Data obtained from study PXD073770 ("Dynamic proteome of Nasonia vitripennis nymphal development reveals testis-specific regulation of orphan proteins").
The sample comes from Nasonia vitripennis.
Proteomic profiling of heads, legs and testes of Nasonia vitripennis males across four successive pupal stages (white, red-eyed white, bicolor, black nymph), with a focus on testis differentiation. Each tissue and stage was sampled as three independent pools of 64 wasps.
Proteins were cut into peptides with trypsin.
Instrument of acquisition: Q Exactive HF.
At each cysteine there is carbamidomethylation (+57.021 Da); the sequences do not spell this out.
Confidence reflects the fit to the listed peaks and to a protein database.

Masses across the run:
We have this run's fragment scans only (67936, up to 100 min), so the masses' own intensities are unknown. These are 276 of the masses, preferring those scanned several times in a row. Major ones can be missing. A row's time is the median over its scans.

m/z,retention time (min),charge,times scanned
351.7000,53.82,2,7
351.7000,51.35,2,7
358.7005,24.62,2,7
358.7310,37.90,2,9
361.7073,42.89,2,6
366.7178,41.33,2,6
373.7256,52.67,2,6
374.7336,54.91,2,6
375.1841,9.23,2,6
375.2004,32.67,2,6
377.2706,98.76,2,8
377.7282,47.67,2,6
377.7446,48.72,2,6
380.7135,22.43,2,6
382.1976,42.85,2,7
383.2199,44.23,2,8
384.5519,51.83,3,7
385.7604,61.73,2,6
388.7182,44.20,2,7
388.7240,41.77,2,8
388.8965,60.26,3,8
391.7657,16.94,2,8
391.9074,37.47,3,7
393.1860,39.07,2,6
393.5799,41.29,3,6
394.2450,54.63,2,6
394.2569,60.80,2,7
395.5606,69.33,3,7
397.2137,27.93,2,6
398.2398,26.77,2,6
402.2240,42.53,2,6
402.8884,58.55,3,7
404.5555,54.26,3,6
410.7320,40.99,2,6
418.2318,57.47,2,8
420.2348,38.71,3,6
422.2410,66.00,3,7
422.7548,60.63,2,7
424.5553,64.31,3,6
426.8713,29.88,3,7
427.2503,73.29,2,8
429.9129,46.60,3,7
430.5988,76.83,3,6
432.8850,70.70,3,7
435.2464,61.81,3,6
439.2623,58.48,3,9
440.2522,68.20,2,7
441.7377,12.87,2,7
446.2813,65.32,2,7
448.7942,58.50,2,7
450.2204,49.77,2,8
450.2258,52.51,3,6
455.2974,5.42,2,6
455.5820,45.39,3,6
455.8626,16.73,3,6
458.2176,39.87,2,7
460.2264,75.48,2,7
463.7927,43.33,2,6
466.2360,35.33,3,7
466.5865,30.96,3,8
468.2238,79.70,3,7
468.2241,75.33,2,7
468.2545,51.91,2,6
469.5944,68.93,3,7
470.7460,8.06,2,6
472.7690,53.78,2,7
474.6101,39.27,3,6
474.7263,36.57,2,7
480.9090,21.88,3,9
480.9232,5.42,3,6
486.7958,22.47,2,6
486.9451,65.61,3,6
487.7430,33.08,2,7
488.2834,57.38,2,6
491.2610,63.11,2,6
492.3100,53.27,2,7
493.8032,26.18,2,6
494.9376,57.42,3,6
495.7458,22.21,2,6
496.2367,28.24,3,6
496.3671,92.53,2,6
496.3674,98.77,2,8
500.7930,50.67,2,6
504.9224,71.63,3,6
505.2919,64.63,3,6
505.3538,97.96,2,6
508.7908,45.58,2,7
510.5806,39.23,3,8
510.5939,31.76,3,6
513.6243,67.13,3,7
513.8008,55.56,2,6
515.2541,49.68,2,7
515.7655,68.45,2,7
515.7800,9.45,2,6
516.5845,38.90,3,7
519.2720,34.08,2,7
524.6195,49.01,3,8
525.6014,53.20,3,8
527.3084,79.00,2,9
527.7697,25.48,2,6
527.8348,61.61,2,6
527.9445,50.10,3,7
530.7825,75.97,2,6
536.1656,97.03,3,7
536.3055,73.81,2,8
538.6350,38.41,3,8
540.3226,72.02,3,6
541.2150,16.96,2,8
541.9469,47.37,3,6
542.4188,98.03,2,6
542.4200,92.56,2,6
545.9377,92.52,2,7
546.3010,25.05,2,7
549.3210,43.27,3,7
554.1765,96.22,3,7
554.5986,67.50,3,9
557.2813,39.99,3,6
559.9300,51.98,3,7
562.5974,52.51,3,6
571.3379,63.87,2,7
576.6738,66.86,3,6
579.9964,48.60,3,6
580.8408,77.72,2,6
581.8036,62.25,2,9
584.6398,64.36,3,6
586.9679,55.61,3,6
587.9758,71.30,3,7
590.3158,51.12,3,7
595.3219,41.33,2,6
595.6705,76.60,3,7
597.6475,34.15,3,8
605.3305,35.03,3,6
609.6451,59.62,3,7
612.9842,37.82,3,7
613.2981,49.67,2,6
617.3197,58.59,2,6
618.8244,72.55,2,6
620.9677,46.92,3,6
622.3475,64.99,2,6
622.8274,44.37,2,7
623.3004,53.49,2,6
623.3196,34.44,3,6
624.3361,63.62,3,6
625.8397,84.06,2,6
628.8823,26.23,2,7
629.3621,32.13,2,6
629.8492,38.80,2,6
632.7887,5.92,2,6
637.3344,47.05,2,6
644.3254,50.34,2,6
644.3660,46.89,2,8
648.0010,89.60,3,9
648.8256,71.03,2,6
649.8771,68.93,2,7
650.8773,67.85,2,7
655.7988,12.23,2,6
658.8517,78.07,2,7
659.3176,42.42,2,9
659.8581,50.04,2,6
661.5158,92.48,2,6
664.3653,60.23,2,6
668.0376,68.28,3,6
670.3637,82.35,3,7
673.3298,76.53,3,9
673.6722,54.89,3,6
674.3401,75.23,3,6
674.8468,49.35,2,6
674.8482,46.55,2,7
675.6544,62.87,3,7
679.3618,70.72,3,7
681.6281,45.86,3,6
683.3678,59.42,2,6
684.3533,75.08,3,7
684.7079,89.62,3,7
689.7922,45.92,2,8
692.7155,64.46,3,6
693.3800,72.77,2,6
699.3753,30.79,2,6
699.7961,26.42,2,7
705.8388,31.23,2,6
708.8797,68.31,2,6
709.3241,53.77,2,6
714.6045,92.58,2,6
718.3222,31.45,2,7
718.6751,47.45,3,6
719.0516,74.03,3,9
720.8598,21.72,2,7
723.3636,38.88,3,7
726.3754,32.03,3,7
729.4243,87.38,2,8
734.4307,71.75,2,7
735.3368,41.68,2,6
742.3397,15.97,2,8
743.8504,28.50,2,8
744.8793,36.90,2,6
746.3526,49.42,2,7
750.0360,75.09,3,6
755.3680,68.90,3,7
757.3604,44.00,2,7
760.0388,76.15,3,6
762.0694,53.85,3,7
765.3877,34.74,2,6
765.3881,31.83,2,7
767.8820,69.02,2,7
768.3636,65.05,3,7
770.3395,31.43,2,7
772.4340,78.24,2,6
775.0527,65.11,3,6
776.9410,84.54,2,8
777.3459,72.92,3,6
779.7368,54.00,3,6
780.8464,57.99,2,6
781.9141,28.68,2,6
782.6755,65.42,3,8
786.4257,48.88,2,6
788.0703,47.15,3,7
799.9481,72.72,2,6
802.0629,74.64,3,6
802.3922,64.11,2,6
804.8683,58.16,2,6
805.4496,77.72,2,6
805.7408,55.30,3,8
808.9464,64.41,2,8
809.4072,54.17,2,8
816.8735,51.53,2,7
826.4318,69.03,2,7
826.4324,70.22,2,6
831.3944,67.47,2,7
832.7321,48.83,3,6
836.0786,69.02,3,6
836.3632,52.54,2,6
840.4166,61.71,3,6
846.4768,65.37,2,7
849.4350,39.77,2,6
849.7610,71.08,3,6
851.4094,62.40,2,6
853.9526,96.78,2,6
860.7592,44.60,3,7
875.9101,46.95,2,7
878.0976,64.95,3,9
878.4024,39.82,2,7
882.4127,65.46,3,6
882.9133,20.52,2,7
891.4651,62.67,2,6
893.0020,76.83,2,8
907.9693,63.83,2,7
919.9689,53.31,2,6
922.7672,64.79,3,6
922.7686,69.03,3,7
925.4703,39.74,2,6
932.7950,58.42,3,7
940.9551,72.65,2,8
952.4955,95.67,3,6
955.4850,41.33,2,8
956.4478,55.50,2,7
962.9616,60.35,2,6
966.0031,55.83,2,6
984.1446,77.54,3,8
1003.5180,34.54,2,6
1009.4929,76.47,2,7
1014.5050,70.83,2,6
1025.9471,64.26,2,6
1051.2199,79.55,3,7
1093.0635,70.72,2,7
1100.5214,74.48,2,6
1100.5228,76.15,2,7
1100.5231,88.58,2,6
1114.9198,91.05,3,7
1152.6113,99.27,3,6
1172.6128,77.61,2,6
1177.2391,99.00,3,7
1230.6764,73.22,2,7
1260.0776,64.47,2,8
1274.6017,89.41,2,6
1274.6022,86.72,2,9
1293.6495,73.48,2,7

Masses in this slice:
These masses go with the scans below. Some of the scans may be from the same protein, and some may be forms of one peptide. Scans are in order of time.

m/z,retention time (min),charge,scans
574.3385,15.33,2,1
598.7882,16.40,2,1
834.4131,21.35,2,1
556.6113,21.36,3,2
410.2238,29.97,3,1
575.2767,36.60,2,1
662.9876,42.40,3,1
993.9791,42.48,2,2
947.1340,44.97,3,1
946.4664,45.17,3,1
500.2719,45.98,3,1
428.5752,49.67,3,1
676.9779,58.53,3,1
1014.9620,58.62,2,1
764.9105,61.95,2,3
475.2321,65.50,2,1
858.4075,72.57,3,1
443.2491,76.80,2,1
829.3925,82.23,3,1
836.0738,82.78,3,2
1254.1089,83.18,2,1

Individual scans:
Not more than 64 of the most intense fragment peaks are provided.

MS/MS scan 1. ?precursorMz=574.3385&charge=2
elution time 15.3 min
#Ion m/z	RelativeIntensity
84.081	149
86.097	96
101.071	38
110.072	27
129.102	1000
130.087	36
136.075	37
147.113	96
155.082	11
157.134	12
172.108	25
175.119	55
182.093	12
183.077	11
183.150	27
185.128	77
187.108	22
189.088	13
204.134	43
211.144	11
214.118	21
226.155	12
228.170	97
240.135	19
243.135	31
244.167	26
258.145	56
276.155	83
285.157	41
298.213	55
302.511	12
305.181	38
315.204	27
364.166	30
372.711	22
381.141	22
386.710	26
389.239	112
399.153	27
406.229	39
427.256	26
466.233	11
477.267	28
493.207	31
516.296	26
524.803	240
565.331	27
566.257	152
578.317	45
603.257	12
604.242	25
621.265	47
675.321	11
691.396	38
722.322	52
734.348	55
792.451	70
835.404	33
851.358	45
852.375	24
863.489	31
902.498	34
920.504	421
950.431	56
Peak annotations:
y1 +K	147.11
y2 +G	204.13
y3 +T	305.18
y4 +T	406.23
y5 +A	477.27
y6 +T	578.32
y7 +L	691.40
y8 +T	792.45
y9 +A	863.49
y10 +G	920.50
y11²⁺ +K	524.80
b2 +VK	228.17
y1-H2O	129.10
y1-NH3	130.09
y2-NH3	187.11
y10-H2O	902.50
b2-NH3	211.14
prec-H2O²⁺	565.33
imm(K-NH3)	84.08
imm(L/I)	86.10
Top candidate: VKGATLTATTGK
Assignment confidence: very high
Also possible: nothing close
Source protein: Acetylcholinesterase (A0A7M7LV41)
Likely co-fragmented peptide: QADTLQEGCK [z=2] - y3 364.17, y4 493.21, y5 621.27, y6 734.35

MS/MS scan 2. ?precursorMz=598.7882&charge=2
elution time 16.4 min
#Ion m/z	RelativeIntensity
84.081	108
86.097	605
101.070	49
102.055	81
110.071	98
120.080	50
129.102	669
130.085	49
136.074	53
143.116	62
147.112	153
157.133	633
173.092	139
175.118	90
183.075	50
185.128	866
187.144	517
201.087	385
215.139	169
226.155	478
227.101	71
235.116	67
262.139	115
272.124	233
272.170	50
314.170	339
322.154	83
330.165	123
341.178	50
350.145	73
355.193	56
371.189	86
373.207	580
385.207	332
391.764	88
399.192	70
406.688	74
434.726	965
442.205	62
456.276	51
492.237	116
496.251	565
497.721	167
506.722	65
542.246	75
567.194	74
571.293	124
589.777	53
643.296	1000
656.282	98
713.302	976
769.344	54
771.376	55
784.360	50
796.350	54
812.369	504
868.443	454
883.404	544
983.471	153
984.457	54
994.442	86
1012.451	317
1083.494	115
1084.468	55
Peak annotations:
y1 +K	147.11
y2 +D	262.14
y4 +PH	496.25
y5 +C	656.28
y6 +G	713.30
y7 +V	812.37
y7²⁺	406.69
y8 +A	883.40
y8²⁺	442.21
y9 +E	1012.45
y10 +A	1083.49
y10²⁺	542.25
b2 +LA	185.13
b3 +E	314.17
b4 +A	385.21
y1-H2O	129.10
y1-NH3	130.09
y9-H2O	994.44
y9-H2O²⁺	497.72
a2	157.13
prec-H2O²⁺	589.78
int. AE-CO	173.09
int. AE-H2O	183.08
int. AE	201.09
int. PH	235.12
int. AEA	272.12
int. PHD	350.15
int. AEAV	371.19
imm(K-NH3)	84.08
imm(L/I)	86.10
imm(E)	102.06
imm(H)	110.07
Top candidate: LAEAVGCPHDK
Assignment confidence: very high
Also possible: nothing close
Source protein: Acetylcholinesterase (A0A7M7LV41)
Likely co-fragmented peptide: TIDPKPCNPR [z=2] - y1 175.12, b2 215.14, y2 272.17, b3 330.17, y5 643.30, y7 868.44, y8 983.47

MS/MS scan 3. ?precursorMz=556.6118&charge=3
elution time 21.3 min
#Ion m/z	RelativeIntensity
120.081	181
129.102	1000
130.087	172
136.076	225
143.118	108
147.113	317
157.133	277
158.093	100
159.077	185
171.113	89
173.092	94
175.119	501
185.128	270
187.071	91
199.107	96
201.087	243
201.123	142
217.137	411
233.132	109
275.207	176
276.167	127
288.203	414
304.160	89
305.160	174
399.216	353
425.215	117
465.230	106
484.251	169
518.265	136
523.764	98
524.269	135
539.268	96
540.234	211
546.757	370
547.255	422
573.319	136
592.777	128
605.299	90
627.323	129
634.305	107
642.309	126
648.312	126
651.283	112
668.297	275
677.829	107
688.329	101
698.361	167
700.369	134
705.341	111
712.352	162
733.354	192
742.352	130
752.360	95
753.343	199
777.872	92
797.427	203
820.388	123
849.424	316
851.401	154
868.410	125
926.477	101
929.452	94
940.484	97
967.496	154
Compared with scan 2, the neutral mass is about 471.25 Da heavier. Recurring here: scan 2's b2. Shifted by that mass, divided by the ion's charge: that scan's y4 to 967.50 (y8 here), y7²⁺ to 642.31 (y11²⁺ here), y8²⁺ to 677.83 (y12²⁺ here), y10²⁺ to 777.87 (y14²⁺ here).
Peak annotations:
y1 +R	175.12
y2 +L	288.20
y8	967.50
y8²⁺	484.25
y10²⁺ +GC	592.78
y11²⁺ +V	642.31
y12²⁺ +A	677.83
y13²⁺ +E	742.35
y14²⁺ +A	777.87
b2 +LA	185.13
y1-NH3	158.09
a2	157.13
Top candidate: LAEAVGCPHDKSDLR
Assignment confidence: very high
Also possible: nothing close
Source protein: Acetylcholinesterase (A0A7M7LV41)

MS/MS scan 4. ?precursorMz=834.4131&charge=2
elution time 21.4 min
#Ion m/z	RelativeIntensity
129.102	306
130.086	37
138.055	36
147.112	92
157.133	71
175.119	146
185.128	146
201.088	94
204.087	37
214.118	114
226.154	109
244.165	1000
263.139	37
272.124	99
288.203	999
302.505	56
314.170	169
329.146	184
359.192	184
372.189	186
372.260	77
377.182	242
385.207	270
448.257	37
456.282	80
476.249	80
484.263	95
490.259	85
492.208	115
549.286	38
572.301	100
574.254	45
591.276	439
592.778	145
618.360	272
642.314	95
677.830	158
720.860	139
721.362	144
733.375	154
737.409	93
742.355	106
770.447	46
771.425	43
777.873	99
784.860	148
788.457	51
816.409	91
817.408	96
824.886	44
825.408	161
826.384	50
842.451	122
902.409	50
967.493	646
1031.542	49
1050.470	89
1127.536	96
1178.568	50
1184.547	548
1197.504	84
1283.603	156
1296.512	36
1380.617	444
The same neutral mass as scan 3, in a different charge state and at about the same time. Recurring here: that scan's y1, y2, y8, y10²⁺, y11²⁺, y12²⁺, y13²⁺ and y14²⁺.
Peak annotations:
y1 +R	175.12
y2 +L	288.20
y4 +SD	490.26
y5 +K	618.36
y6 +D	733.38
y8 +PH	967.49
y9 +C	1127.54
y10 +G	1184.55
y10²⁺	592.78
y11 +V	1283.60
y11²⁺	642.31
y12²⁺ +A	677.83
y13²⁺ +E	742.36
y14²⁺ +A	777.87
b2 +LA	185.13
b3 +E	314.17
b4 +A	385.21
b10	1050.47
b11 +K	1178.57
b13 +SD	1380.62
a2	157.13
prec-H2O²⁺	825.41
int. AE	201.09
int. AEA	272.12
Top candidate: LAEAVGCPHDKSDLR
Assignment confidence: very high
Also possible: nothing close
Source protein: Acetylcholinesterase (A0A7M7LV41)

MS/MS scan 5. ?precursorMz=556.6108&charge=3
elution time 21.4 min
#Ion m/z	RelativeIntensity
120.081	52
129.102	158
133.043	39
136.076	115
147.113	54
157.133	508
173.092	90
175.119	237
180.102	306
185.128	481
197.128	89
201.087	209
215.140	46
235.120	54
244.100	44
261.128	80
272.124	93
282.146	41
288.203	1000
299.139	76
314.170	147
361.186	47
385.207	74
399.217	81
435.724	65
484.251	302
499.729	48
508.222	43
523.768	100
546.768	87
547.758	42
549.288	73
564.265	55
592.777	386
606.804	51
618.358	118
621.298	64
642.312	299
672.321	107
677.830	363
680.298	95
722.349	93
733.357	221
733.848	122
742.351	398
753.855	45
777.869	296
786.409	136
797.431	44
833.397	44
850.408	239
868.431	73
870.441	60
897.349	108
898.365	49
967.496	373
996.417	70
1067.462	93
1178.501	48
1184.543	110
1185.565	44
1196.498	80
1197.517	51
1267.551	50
The same neutral mass as scan 4, at another charge and at about the same time. Recurring here: scan 4's y5, y8, y10, y10²⁺, y11²⁺, y12²⁺, y13²⁺ and y14²⁺.
Peak annotations:
y1 +R	175.12
y2 +L	288.20
y5 +KSD	618.36
y7 +HD	870.44
y7²⁺	435.72
y8 +P	967.50
y8²⁺	484.25
y9²⁺ +C	564.27
y10 +G	1184.54
y10²⁺	592.78
y11²⁺ +V	642.31
y12²⁺ +A	677.83
y13²⁺ +E	742.35
y14²⁺ +A	777.87
b2 +LA	185.13
b3 +E	314.17
b4 +A	385.21
a2	157.13
int. AE-CO	173.09
int. AE	201.09
int. PH	235.12
int. AEA	272.12
int. PHDKSD	680.30
imm(C(cam))	133.04
Top candidate: LAEAVGCPHDKSDLR
Assignment confidence: very high
Also possible: nothing close
Source protein: Acetylcholinesterase (A0A7M7LV41)

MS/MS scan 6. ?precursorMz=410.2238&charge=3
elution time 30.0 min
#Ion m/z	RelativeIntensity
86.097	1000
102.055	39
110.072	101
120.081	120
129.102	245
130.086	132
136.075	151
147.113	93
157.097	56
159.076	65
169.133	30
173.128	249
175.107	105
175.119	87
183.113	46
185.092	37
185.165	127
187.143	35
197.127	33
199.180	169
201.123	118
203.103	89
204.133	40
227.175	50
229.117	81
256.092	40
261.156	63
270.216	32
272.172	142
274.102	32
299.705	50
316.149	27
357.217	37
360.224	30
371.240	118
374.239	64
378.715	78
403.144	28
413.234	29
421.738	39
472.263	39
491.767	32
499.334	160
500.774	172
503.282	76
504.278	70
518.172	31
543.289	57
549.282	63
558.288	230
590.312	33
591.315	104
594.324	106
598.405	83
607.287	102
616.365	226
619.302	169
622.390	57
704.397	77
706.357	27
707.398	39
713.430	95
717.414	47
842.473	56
Peak annotations:
y1 +R	175.12
y2 +P	272.17
y3 +V	371.24
y4 +K	499.33
y5 +V	598.41
y5²⁺	299.71
y6 +D	713.43
y6²⁺	357.22
y7 +E	842.47
y7²⁺	421.74
y8²⁺ +T	472.26
y9²⁺ +G	500.77
y10²⁺ +D	558.29
b2 +ID	229.12
y9-H2O²⁺	491.77
y10-H2O²⁺	549.28
a2	201.12
int. GT	159.08
int. VP-CO	169.13
int. VP	197.13
int. DGT-H2O	256.09
int. DGT	274.10
int. DGTE	403.14
imm(L/I)	86.10
imm(E)	102.06
Top candidate: IDGTEDVKVPR
Assignment confidence: very high
Also possible: nothing close
Source protein: Acetylcholinesterase (A0A7M7LV41)
Likely co-fragmented peptide: TTLELGGK [z=2] - y1 147.11, b2 203.10, y2 204.13, y3 261.16, y4 374.24, y5 503.28, y6 616.37, y7 717.41

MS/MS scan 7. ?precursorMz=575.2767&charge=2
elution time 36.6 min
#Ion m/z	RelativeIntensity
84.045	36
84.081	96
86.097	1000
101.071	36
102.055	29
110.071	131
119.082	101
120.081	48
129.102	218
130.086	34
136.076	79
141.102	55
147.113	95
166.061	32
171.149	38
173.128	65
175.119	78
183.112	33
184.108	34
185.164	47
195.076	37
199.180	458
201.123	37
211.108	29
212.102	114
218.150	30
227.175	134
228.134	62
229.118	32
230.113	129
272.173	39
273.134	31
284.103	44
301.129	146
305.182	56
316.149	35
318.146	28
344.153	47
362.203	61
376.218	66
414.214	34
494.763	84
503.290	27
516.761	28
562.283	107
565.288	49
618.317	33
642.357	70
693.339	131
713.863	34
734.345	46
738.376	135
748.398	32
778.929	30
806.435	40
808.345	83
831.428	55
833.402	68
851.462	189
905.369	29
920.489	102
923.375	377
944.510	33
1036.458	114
Peak annotations:
y1 +K	147.11
y2 +A	218.15
y3 +S	305.18
y4 +A	376.22
y6 +GE	562.28
y8 +DM	808.35
y9 +D	923.38
y10 +L	1036.46
b2 +IL	227.18
y1-H2O	129.10
y1-NH3	130.09
y2-NH3	201.12
y6-NH3²⁺	273.13
y9-H2O	905.37
a2	199.18
int. ASA-H2O	212.10
int. LD	229.12
int. ASA	230.11
imm(E-H2O)	84.05
imm(K-NH3)	84.08
imm(L/I)	86.10
imm(E)	102.06
Top candidate: ILDDMGEASAK
Assignment confidence: very high
Also possible: nothing close
Source protein: Alpha-tubulin N-acetyltransferase (A0A7M7IQ22)

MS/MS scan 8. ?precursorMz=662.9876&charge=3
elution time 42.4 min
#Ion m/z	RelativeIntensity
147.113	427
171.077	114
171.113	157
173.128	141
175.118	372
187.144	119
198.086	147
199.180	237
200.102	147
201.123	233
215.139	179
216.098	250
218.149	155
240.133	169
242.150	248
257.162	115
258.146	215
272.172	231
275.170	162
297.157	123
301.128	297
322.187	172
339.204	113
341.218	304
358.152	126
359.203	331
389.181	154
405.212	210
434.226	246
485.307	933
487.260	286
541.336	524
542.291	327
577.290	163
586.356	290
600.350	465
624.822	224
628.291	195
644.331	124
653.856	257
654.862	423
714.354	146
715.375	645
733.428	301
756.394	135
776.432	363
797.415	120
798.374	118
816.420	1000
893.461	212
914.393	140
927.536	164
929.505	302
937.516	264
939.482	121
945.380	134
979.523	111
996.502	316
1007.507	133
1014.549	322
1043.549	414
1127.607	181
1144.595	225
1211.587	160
Peak annotations:
y1 +R	175.12
y2 +P	272.17
y3 +S	359.20
y4 +Q	487.26
y5 +I	600.35
y6 +D	715.38
y7 +T	816.42
y8 +L	929.51
y9 +N	1043.55
y10 +T	1144.60
b2 +QS	216.10
b2-H2O	198.09
b3-H2O	297.16
Top candidate: QSVDGNNQTNLTDIQSPR
Assignment confidence: very high
Also possible: nothing close
Source protein: Alpha-tubulin N-acetyltransferase (A0A7M7IQ22)
Likely co-fragmented peptide: DSNNCFTPLQK [z=2] - y1 147.11, y2 275.17, y4 485.31, y5 586.36, y6 733.43, y7 893.46

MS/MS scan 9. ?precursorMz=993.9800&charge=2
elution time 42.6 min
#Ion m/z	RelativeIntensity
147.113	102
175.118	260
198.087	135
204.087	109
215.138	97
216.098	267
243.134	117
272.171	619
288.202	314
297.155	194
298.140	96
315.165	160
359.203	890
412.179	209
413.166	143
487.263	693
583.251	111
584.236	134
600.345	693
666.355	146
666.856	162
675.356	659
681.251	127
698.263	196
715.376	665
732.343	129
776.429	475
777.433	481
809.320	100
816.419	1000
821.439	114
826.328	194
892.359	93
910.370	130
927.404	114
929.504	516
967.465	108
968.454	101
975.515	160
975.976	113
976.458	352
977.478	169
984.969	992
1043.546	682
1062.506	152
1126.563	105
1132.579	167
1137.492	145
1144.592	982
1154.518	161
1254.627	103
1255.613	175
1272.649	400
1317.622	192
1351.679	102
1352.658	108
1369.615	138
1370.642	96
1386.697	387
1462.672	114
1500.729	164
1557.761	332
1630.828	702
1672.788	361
The same neutral mass as scan 8, in a different charge state and at about the same time. Recurring here: scan 8's y3, y4, y5, y6, y7, y8, y9 and y10.
Peak annotations:
y1 +R	175.12
y2 +P	272.17
y3 +S	359.20
y4 +Q	487.26
y5 +I	600.35
y6 +D	715.38
y7 +T	816.42
y8 +L	929.50
y9 +N	1043.55
y10 +T	1144.59
y11 +Q	1272.65
y12 +N	1386.70
y13 +N	1500.73
y14 +G	1557.76
y15 +D	1672.79
b2 +QS	216.10
b3 +V	315.17
y11-NH3	1255.61
b2-H2O	198.09
b3-H2O	297.16
b3-NH3	298.14
b4-H2O	412.18
b4-NH3	413.17
b6-H2O	583.25
b6-NH3	584.24
b8-NH3	826.33
prec-H2O²⁺	984.97
int. LT	215.14
Top candidate: QSVDGNNQTNLTDIQSPR
Assignment confidence: very high
Also possible: nothing close
Source protein: Alpha-tubulin N-acetyltransferase (A0A7M7IQ22)

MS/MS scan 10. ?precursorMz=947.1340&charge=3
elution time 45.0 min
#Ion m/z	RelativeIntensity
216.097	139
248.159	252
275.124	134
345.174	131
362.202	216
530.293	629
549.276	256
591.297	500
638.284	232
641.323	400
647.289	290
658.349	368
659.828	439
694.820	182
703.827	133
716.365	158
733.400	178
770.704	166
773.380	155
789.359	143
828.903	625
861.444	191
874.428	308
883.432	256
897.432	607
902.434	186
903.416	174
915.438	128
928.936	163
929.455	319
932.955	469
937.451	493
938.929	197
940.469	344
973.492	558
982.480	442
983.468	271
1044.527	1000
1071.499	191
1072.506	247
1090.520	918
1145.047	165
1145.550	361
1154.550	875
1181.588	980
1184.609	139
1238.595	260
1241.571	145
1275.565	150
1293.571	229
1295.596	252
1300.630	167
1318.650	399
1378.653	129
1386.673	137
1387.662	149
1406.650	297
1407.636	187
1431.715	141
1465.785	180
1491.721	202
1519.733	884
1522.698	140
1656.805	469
Peak annotations:
y2 +TK	248.16
y3 +N	362.20
y5 +PA	530.29
y6 +Q	658.35
y7 +D	773.38
y8 +T	874.43
y9 +V	973.49
y10 +A	1044.53
y11 +H	1181.59
y11²⁺	591.30
y12 +H	1318.65
y12²⁺	659.83
y13 +I	1431.72
y13²⁺	716.37
y21²⁺	1145.05
b5	549.28
b8 +PPC	903.42
b12	1293.57
b12²⁺	647.29
b13 +I	1406.65
b13²⁺	703.83
b14 +I	1519.73
b15 +H	1656.81
b15²⁺	828.90
b16²⁺ +H	897.43
b17²⁺ +A	932.96
b18²⁺ +V	982.48
b20²⁺ +TD	1090.52
b21²⁺ +Q	1154.55
b23²⁺ +PA	1238.60
b24²⁺ +N	1295.60
y3-NH3	345.17
y6-NH3	641.32
y12-H2O	1300.63
b12-H2O	1275.57
b12-H2O²⁺	638.28
b13-H2O²⁺	694.82
b21-H2O²⁺	1145.55
a13	1378.65
prec-H2O³⁺	940.47
int. NT	216.10
int. HH	275.12
Top candidate: YAASRPPCSMATIIHHAVTDQPANTK selected as M+2
Assignment confidence: very high
Also possible: nothing close
Source protein: Alpha-tubulin N-acetyltransferase (A0A7M7IQ22)

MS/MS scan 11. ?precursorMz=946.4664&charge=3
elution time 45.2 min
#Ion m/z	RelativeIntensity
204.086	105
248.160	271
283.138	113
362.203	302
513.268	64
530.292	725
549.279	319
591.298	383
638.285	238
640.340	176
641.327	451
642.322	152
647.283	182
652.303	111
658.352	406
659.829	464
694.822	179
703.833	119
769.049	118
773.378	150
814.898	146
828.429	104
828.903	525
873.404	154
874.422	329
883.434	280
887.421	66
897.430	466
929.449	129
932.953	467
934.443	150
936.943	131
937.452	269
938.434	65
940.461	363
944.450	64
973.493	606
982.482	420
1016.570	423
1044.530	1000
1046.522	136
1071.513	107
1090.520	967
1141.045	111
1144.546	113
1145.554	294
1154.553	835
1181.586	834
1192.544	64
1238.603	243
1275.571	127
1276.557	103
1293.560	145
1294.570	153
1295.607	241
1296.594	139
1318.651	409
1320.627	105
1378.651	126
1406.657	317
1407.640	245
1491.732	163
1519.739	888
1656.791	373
Peak annotations:
y2 +TK	248.16
y3 +N	362.20
y5 +PA	530.29
y6 +Q	658.35
y7 +D	773.38
y8 +T	874.42
y9 +V	973.49
y10 +A	1044.53
y11 +H	1181.59
y11²⁺	591.30
y12 +H	1318.65
y12²⁺	659.83
b5	549.28
b12	1293.56
b12²⁺	647.28
b13 +I	1406.66
b13²⁺	703.83
b14 +I	1519.74
b15 +H	1656.79
b15²⁺	828.90
b16²⁺ +H	897.43
b17²⁺ +A	932.95
b18²⁺ +V	982.48
b20²⁺ +TD	1090.52
b21²⁺ +Q	1154.55
b23²⁺ +PA	1238.60
b24²⁺ +N	1295.61
y5-NH3	513.27
y6-H2O	640.34
y6-NH3	641.33
b12-H2O	1275.57
b12-NH3	1276.56
b12-H2O²⁺	638.29
b13-H2O²⁺	694.82
b21-H2O²⁺	1145.55
a13	1378.65
prec-H2O³⁺	940.46
int. PAN	283.14
b12+i	1294.57
Top candidate: YAASRPPCSMATIIHHAVTDQPANTK
Assignment confidence: very high
Also possible: nothing close
Source protein: Alpha-tubulin N-acetyltransferase (A0A7M7IQ22)

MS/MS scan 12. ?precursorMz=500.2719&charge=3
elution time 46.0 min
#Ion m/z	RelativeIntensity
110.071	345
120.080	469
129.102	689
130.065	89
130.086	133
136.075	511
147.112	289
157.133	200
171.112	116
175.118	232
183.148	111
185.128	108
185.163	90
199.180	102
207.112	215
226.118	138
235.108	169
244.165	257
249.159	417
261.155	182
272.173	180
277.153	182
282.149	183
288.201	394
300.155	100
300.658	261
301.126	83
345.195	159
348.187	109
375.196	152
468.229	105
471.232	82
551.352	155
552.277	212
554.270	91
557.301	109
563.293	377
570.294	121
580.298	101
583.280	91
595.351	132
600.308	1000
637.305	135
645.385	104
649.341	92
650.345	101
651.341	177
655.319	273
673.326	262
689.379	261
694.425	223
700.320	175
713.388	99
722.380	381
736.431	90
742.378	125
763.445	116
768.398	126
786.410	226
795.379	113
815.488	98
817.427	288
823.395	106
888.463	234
Peak annotations:
y1 +K	147.11
y2 +N	261.16
y3 +N	375.20
y5 +PQ	600.31
y5²⁺	300.66
y6 +I	713.39
b2 +HY	301.13
b4 +GL	471.23
b6 +TT	673.33
b7 +I	786.41
y1-H2O	129.10
y1-NH3	130.09
y5-NH3	583.28
b5-H2O	554.27
b6-H2O	655.32
b7-H2O	768.40
imm(H)	110.07
imm(Y)	136.08
Top candidate: HYGLTTIIPQNNK
Assignment confidence: very high
Also possible: nothing close
Source protein: Alpha-tubulin N-acetyltransferase (A0A7M7IQ22)
Likely co-fragmented peptide: RLASEQGLSLQGLK [z=3] - b5 557.30, y6 645.39, b7 742.38, y8 815.49

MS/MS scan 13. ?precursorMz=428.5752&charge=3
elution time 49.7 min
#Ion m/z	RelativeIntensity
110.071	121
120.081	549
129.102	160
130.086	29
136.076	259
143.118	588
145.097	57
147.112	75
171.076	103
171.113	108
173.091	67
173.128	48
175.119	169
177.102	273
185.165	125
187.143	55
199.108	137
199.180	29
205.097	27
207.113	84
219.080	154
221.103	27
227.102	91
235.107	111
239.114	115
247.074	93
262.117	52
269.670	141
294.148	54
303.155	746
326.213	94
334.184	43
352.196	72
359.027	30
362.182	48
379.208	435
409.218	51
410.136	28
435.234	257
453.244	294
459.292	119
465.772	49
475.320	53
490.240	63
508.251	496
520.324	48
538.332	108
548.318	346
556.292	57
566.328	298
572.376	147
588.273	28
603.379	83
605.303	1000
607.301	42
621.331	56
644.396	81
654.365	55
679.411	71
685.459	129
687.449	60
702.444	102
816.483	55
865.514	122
Peak annotations:
y1 +R	175.12
y3 +GF	379.21
y4 +E	508.25
y5 +P	605.30
y5²⁺	303.16
b3 +ITH	352.20
b4 +T	453.24
b5 +L	566.33
b6 +I	679.41
y3-NH3	362.18
y4-H2O	490.24
y5-NH3	588.27
y5-H2O²⁺	294.15
b3-H2O	334.18
b4-H2O	435.23
b5-H2O	548.32
a2	187.14
a5	538.33
int. GF-CO	177.10
int. PE-CO	199.11
int. GF	205.10
int. TH-H2O	221.10
int. PE	227.10
int. TH	239.11
imm(H)	110.07
imm(F)	120.08
Top candidate: ITHTLIPEGFR
Assignment confidence: very high
Also possible: nothing close
Source protein: Alpha-tubulin N-acetyltransferase (A0A7M7IQ22)

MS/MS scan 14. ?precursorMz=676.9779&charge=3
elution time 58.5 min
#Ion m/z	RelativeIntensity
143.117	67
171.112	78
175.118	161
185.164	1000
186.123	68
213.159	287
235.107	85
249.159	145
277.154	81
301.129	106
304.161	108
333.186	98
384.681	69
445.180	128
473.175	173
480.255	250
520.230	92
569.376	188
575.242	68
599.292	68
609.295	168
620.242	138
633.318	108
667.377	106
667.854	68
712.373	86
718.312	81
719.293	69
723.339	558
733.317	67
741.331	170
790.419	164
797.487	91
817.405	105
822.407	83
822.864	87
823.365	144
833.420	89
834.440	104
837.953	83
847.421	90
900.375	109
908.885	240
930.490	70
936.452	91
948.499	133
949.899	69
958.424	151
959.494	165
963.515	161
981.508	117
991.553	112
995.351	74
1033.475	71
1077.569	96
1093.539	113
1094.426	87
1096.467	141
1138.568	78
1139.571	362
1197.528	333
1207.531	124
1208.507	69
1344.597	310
Peak annotations:
y1 +R	175.12
y3 +AS	333.19
y4 +F	480.26
y5 +E	609.30
y6 +N	723.34
y7 +V	822.41
y8 +N	936.45
y10 +TC	1197.53
y11 +F	1344.60
y12²⁺ +H	741.33
y13²⁺ +Y	822.86
y15²⁺ +GD	908.89
y16²⁺ +V	958.42
b2 +IV	213.16
y15-NH3²⁺	900.38
y16-NH3²⁺	949.90
a2	185.16
int. YH	301.13
int. GDYH	473.18
y13²⁺+i	823.37
Top candidate: IVGDYHFTCNVNEFASR
Assignment confidence: very high
Also possible: nothing close
Source protein: Acetylcholinesterase (A0A7M7LV41)

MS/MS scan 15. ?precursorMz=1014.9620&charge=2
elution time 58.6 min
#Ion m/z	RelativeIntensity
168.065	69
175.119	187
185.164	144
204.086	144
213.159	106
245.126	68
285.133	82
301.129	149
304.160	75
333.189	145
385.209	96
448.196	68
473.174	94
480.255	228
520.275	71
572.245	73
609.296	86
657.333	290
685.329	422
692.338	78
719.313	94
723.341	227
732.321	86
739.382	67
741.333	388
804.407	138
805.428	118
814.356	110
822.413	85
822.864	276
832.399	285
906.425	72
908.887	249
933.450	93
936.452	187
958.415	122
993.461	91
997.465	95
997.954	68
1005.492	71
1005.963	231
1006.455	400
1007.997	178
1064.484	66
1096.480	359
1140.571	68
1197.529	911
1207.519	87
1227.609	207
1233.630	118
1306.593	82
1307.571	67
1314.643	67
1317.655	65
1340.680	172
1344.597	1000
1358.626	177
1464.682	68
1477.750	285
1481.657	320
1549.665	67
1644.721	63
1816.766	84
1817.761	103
The same neutral mass as scan 14, in a different charge state and at about the same time. The peaks in common include that scan's y7, y8, y10, y11, y12²⁺, y13²⁺, y15²⁺ and y16²⁺.
Peak annotations:
y1 +R	175.12
y3 +AS	333.19
y4 +F	480.26
y5 +E	609.30
y6 +N	723.34
y7 +V	822.41
y8 +N	936.45
y9 +C	1096.48
y10 +T	1197.53
y11 +F	1344.60
y12 +H	1481.66
y12²⁺	741.33
y13 +Y	1644.72
y13²⁺	822.86
y15 +GD	1816.77
y15²⁺	908.89
y16²⁺ +V	958.42
b2 +IV	213.16
b4 +GD	385.21
b6 +YH	685.33
b7 +F	832.40
b8 +T	933.45
b10 +CN	1207.52
b11 +V	1306.59
b13 +NE	1549.67
y2-NH3	245.13
y12-H2O²⁺	732.32
y13-NH3²⁺	814.36
a2	185.16
a6	657.33
a7	804.41
prec-H2O²⁺	1005.96
prec-NH3²⁺	1006.46
int. HF	285.13
int. YH	301.13
int. YHF	448.20
int. GDYH	473.17
y15+i	1817.76
Top candidate: IVGDYHFTCNVNEFASR
Assignment confidence: very high
Also possible: nothing close
Source protein: Acetylcholinesterase (A0A7M7LV41)

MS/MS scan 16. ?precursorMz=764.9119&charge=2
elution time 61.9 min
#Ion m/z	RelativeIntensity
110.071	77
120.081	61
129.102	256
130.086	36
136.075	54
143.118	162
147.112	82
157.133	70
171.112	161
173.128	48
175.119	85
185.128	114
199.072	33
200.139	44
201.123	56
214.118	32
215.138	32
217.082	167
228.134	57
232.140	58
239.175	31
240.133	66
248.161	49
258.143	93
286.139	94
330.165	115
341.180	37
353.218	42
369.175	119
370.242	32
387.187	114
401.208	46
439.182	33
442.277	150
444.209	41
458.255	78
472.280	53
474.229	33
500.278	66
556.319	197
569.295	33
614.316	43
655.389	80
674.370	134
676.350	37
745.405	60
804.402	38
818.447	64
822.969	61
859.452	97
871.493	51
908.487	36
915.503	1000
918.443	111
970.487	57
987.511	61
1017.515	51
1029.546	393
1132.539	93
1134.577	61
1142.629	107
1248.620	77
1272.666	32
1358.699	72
Peak annotations:
y1 +R	175.12
y2 +G	232.14
y4 +PI	442.28
y5 +N	556.32
y6 +V	655.39
y7 +Y	818.45
y8 +P	915.50
y8²⁺	458.26
y9 +N	1029.55
y10 +L	1142.63
y12 +SE	1358.70
b2 +AV	171.11
b3 +S	258.14
b4 +E	387.19
b6 +LN	614.32
b3-H2O	240.13
b4-H2O	369.18
a2	143.12
int. SE-H2O	199.07
int. LN-CO	200.14
int. VN	214.12
int. SE	217.08
int. LN	228.13
int. SEL	330.17
int. SELN	444.21
imm(Y)	136.08
Top candidate: AVSELNPYVNPIGR
Assignment confidence: very high
Also possible: nothing close
Source protein: Acetylcholinesterase (A0A7M7LV41)

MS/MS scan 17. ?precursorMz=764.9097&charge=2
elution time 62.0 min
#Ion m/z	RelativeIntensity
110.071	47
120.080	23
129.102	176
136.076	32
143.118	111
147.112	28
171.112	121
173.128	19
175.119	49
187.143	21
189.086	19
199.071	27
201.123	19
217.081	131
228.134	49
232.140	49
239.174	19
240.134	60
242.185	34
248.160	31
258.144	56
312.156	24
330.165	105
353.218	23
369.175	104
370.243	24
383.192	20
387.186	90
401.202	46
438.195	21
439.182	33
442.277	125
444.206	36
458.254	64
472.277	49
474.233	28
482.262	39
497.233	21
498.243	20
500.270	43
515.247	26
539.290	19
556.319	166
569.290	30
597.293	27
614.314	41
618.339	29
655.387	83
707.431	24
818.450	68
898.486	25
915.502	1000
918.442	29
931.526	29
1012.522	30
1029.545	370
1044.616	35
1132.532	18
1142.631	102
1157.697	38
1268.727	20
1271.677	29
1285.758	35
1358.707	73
The same precursor as scan 16 and at about the same time. Recurring here: that scan's y5, y6, y7, y8, y8²⁺, y9, y10 and y12.
Peak annotations:
y1 +R	175.12
y2 +G	232.14
y4 +PI	442.28
y5 +N	556.32
y6 +V	655.39
y7 +Y	818.45
y8 +P	915.50
y8²⁺	458.25
y9 +N	1029.55
y10 +L	1142.63
y11 +E	1271.68
y12 +S	1358.71
b2 +AV	171.11
b3 +S	258.14
b4 +E	387.19
b5 +L	500.27
b6 +N	614.31
y5-NH3	539.29
y9-NH3	1012.52
b3-H2O	240.13
b4-H2O	369.18
b5-H2O	482.26
a2	143.12
a5	472.28
int. SE-CO	189.09
int. SE-H2O	199.07
int. SE	217.08
int. LN	228.13
int. SEL-H2O	312.16
int. SEL	330.17
int. SELN	444.21
int. NPYV	474.23
imm(Y)	136.08
Top candidate: AVSELNPYVNPIGR
Assignment confidence: very high
Also possible: nothing close
Source protein: Acetylcholinesterase (A0A7M7LV41)

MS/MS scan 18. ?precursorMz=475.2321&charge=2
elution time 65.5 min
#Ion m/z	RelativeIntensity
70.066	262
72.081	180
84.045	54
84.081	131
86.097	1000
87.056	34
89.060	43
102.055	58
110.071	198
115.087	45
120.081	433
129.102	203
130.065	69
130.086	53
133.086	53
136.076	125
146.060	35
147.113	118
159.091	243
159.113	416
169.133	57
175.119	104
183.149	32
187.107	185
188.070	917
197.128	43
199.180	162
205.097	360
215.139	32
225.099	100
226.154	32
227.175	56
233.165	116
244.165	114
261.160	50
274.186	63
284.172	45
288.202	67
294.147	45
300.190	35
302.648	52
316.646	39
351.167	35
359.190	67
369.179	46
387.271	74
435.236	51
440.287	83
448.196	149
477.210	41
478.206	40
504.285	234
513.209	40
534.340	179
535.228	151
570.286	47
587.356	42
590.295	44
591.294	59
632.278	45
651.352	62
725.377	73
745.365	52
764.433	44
Peak annotations:
y1 +W	205.10
b3 +FYH	448.20
b4 +S	535.23
b5 +P	632.28
b5²⁺	316.65
b6 +L	745.37
int. HSPL	435.24
imm(P)	70.07
imm(L/I)	86.10
imm(H)	110.07
imm(F)	120.08
imm(Y)	136.08
imm(W)	159.09
Top candidate: FYHSPLW
Assignment confidence: moderate
Also possible: nothing close
Source protein: Alpha-tubulin N-acetyltransferase (A0A7M7IQ22), if the peptide is right

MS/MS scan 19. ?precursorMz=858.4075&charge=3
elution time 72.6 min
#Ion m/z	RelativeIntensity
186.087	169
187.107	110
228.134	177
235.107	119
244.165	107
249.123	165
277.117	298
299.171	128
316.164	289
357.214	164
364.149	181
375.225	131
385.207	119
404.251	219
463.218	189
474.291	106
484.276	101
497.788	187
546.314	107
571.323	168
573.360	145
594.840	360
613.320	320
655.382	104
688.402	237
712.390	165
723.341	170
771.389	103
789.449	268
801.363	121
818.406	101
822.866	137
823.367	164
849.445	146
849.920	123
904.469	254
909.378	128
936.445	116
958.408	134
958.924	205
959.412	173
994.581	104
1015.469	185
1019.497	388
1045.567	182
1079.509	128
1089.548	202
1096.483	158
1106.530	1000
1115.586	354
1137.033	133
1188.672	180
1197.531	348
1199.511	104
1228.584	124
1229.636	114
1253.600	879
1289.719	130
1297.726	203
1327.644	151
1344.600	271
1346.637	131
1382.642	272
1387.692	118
Peak annotations:
y6	723.34
y8 +NV	936.45
y9 +C	1096.48
y10 +T	1197.53
y11 +F	1344.60
y13²⁺ +YH	822.87
y21²⁺	1228.58
b2 +NA	186.09
b3 +L	299.17
b6 +DKI	655.38
b10	1089.55
y3-NH3	316.16
y13²⁺+i	823.37
Top candidate: NALDKIVGDYHFTCNVNEFASR selected as M+3
Assignment confidence: very high
Also possible: nothing close
Source protein: Acetylcholinesterase (A0A7M7LV41)

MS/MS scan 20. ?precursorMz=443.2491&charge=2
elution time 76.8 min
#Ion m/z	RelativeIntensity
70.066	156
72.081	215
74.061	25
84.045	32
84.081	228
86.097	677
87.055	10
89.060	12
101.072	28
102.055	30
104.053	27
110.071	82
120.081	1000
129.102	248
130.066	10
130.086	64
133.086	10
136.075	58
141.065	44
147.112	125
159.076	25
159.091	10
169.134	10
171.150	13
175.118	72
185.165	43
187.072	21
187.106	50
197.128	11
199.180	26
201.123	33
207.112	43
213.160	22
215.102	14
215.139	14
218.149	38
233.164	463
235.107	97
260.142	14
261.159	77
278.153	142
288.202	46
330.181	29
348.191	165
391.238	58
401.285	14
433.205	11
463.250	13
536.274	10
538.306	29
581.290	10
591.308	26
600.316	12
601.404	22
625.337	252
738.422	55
Peak annotations:
y1 +K	147.11
y2 +M	278.15
y3 +L	391.24
y4 +F	538.31
y5 +S	625.34
y6 +L	738.42
b2 +FL	261.16
b3 +S	348.19
y1-H2O	129.10
y1-NH3	130.09
y2-H2O	260.14
b3-H2O	330.18
a2	233.16
int. LS	201.12
int. SF-CO	207.11
int. SF	235.11
imm(K-NH3)	84.08
imm(L/I)	86.10
imm(M)	104.05
imm(F)	120.08
Top candidate: FLSFLMK
Assignment confidence: very high
Also possible: nothing close
Source protein: Alpha-tubulin N-acetyltransferase (A0A7M7IQ22)

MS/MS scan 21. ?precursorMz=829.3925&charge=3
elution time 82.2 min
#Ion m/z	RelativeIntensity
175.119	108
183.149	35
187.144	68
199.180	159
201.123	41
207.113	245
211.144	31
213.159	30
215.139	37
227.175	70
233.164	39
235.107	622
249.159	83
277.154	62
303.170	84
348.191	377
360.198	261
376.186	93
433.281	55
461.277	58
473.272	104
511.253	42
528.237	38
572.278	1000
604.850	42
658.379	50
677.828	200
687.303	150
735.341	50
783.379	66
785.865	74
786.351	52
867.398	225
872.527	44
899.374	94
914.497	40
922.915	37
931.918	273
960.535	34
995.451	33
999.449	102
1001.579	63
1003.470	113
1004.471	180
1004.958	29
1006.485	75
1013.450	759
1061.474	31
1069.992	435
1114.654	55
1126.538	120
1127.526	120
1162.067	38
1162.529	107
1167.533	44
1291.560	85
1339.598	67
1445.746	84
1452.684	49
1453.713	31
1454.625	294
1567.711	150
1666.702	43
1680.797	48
Peak annotations:
y1 +R	175.12
y3 +AN	360.20
y5 +PD	572.28
y6 +D	687.30
y11²⁺	677.83
y12²⁺ +D	735.34
y13²⁺ +T	785.87
y14²⁺ +Y	867.40
y15²⁺ +E	931.92
y16²⁺ +Y	1013.45
y17²⁺ +I	1069.99
y18²⁺ +I	1126.54
b2 +YA	235.11
b3 +I	348.19
b4 +I	461.28
y15-H2O²⁺	922.92
y17-NH3²⁺	1061.47
a2	207.11
a4	433.28
int. II-CO	199.18
int. II	227.18
int. IY-CO	249.16
int. IY	277.15
Top candidate: YAIIYEYTDWLRPDDPDANR
Assignment confidence: very high
Also possible: nothing close
Source protein: Acetylcholinesterase (A0A7M7LV41)

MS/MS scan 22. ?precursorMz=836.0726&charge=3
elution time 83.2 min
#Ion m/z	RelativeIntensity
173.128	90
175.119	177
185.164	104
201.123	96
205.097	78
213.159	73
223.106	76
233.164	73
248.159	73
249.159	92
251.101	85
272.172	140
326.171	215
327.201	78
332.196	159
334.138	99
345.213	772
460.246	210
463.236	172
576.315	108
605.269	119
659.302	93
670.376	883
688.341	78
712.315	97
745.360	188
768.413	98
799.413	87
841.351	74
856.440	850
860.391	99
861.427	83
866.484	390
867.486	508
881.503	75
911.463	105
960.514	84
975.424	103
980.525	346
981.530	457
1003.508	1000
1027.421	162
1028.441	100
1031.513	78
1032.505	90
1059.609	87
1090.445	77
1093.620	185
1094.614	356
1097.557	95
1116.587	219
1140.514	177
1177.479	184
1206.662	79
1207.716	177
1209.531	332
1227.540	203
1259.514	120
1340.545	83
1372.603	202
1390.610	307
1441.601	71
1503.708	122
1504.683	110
Peak annotations:
y2 +TK	248.16
y3 +P	345.21
y4 +D	460.25
y6 +PL	670.38
y7 +E	799.41
y8 +G	856.44
y9 +F	1003.51
y10 +I	1116.59
b6	712.32
b9 +ADE	1027.42
b10 +I	1140.51
b11 +S	1227.54
b12 +Y	1390.61
b13 +I	1503.71
y3-H2O	327.20
b11-H2O	1209.53
b11-H2O²⁺	605.27
b12-H2O	1372.60
int. IS-CO	173.13
int. IS	201.12
int. FG	205.10
int. SY-CO	223.11
int. SY	251.10
int. PLD	326.17
int. FGE	334.14
Top candidate: WTGVMHADEISYIFGEPLDPTK
Assignment confidence: very high
Also possible: nothing close
Source protein: Acetylcholinesterase (A0A7M7LV41)

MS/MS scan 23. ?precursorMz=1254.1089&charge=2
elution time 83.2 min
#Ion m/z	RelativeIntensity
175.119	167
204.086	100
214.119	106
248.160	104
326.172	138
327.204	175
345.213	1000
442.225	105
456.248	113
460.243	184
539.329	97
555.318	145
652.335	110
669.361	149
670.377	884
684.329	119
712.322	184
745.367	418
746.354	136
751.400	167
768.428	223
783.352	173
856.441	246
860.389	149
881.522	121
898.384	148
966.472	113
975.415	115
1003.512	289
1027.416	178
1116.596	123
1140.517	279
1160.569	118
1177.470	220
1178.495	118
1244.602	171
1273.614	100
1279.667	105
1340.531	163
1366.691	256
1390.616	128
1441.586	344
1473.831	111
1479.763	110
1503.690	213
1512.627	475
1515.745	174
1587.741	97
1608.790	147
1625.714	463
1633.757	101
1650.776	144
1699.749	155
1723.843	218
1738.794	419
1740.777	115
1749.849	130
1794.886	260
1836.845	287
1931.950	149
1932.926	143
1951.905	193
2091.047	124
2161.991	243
Peak annotations:
y2 +TK	248.16
y3 +P	345.21
y4 +D	460.24
y6 +PL	670.38
y8 +GE	856.44
y9 +F	1003.51
y10 +I	1116.60
y11 +Y	1279.67
y12 +S	1366.69
y13 +I	1479.76
y14 +E	1608.79
y15 +D	1723.84
y16 +A	1794.89
y17 +H	1931.95
y17²⁺	966.47
y21²⁺	1160.57
b6	712.32
b7 +A	783.35
b8 +D	898.38
b9 +E	1027.42
b10 +I	1140.52
b12 +SY	1390.62
b13 +I	1503.69
b14 +F	1650.78
b16 +GE	1836.85
b19 +PLD	2161.99
y3-H2O	327.20
y4-H2O	442.23
y5-H2O	555.32
a6	684.33
prec-H2O²⁺	1244.60
int. PLD	326.17
Top candidate: WTGVMHADEISYIFGEPLDPTK selected as M+1
Assignment confidence: very high
Also possible: nothing close
Source protein: Acetylcholinesterase (A0A7M7LV41)

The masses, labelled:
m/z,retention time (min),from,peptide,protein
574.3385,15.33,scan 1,VKGATLTATTGK,Acetylcholinesterase (A0A7M7LV41)
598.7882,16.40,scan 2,LAEAVGCPHDK,Acetylcholinesterase (A0A7M7LV41)
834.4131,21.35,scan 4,LAEAVGCPHDKSDLR,Acetylcholinesterase (A0A7M7LV41)
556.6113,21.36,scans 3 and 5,LAEAVGCPHDKSDLR,Acetylcholinesterase (A0A7M7LV41)
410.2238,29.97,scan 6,IDGTEDVKVPR,Acetylcholinesterase (A0A7M7LV41)
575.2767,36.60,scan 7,ILDDMGEASAK,Alpha-tubulin N-acetyltransferase (A0A7M7IQ22)
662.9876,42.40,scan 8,QSVDGNNQTNLTDIQSPR,Alpha-tubulin N-acetyltransferase (A0A7M7IQ22)
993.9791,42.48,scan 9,QSVDGNNQTNLTDIQSPR,Alpha-tubulin N-acetyltransferase (A0A7M7IQ22)
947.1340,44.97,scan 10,YAASRPPCSMATIIHHAVTDQPANTK selected as M+2,Alpha-tubulin N-acetyltransferase (A0A7M7IQ22)
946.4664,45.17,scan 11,YAASRPPCSMATIIHHAVTDQPANTK,Alpha-tubulin N-acetyltransferase (A0A7M7IQ22)
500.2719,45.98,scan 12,HYGLTTIIPQNNK,Alpha-tubulin N-acetyltransferase (A0A7M7IQ22)
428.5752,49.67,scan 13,ITHTLIPEGFR,Alpha-tubulin N-acetyltransferase (A0A7M7IQ22)
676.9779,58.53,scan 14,IVGDYHFTCNVNEFASR,Acetylcholinesterase (A0A7M7LV41)
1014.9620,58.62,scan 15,IVGDYHFTCNVNEFASR,Acetylcholinesterase (A0A7M7LV41)
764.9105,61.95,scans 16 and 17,AVSELNPYVNPIGR,Acetylcholinesterase (A0A7M7LV41)
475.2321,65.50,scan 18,FYHSPLW (uncertain),"Alpha-tubulin N-acetyltransferase (A0A7M7IQ22), if the peptide is right"
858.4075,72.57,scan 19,NALDKIVGDYHFTCNVNEFASR selected as M+3,Acetylcholinesterase (A0A7M7LV41)
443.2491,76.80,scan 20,FLSFLMK,Alpha-tubulin N-acetyltransferase (A0A7M7IQ22)
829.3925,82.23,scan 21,YAIIYEYTDWLRPDDPDANR,Acetylcholinesterase (A0A7M7LV41)
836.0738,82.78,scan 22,WTGVMHADEISYIFGEPLDPTK,Acetylcholinesterase (A0A7M7LV41)
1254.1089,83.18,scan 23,WTGVMHADEISYIFGEPLDPTK selected as M+1,Acetylcholinesterase (A0A7M7LV41)

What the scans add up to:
- Scans 1, 2, 3, 4, 5, 6, 14, 15, 16, 17, 19, 21, 22 and 23: 9 peptides of Acetylcholinesterase (A0A7M7LV41). These scans cover residues 143-154, 376-390, 469-479, 485-540 and 565-586 of its 721 residues.
- Scans 7, 8, 9, 10, 11, 12, 13 and 20: 6 peptides of Alpha-tubulin N-acetyltransferase (A0A7M7IQ22). These scans cover residues 18-28, 44-54, 160-179, 209-226 and 241-266 of its 388 residues. Scan 18 may belong here too.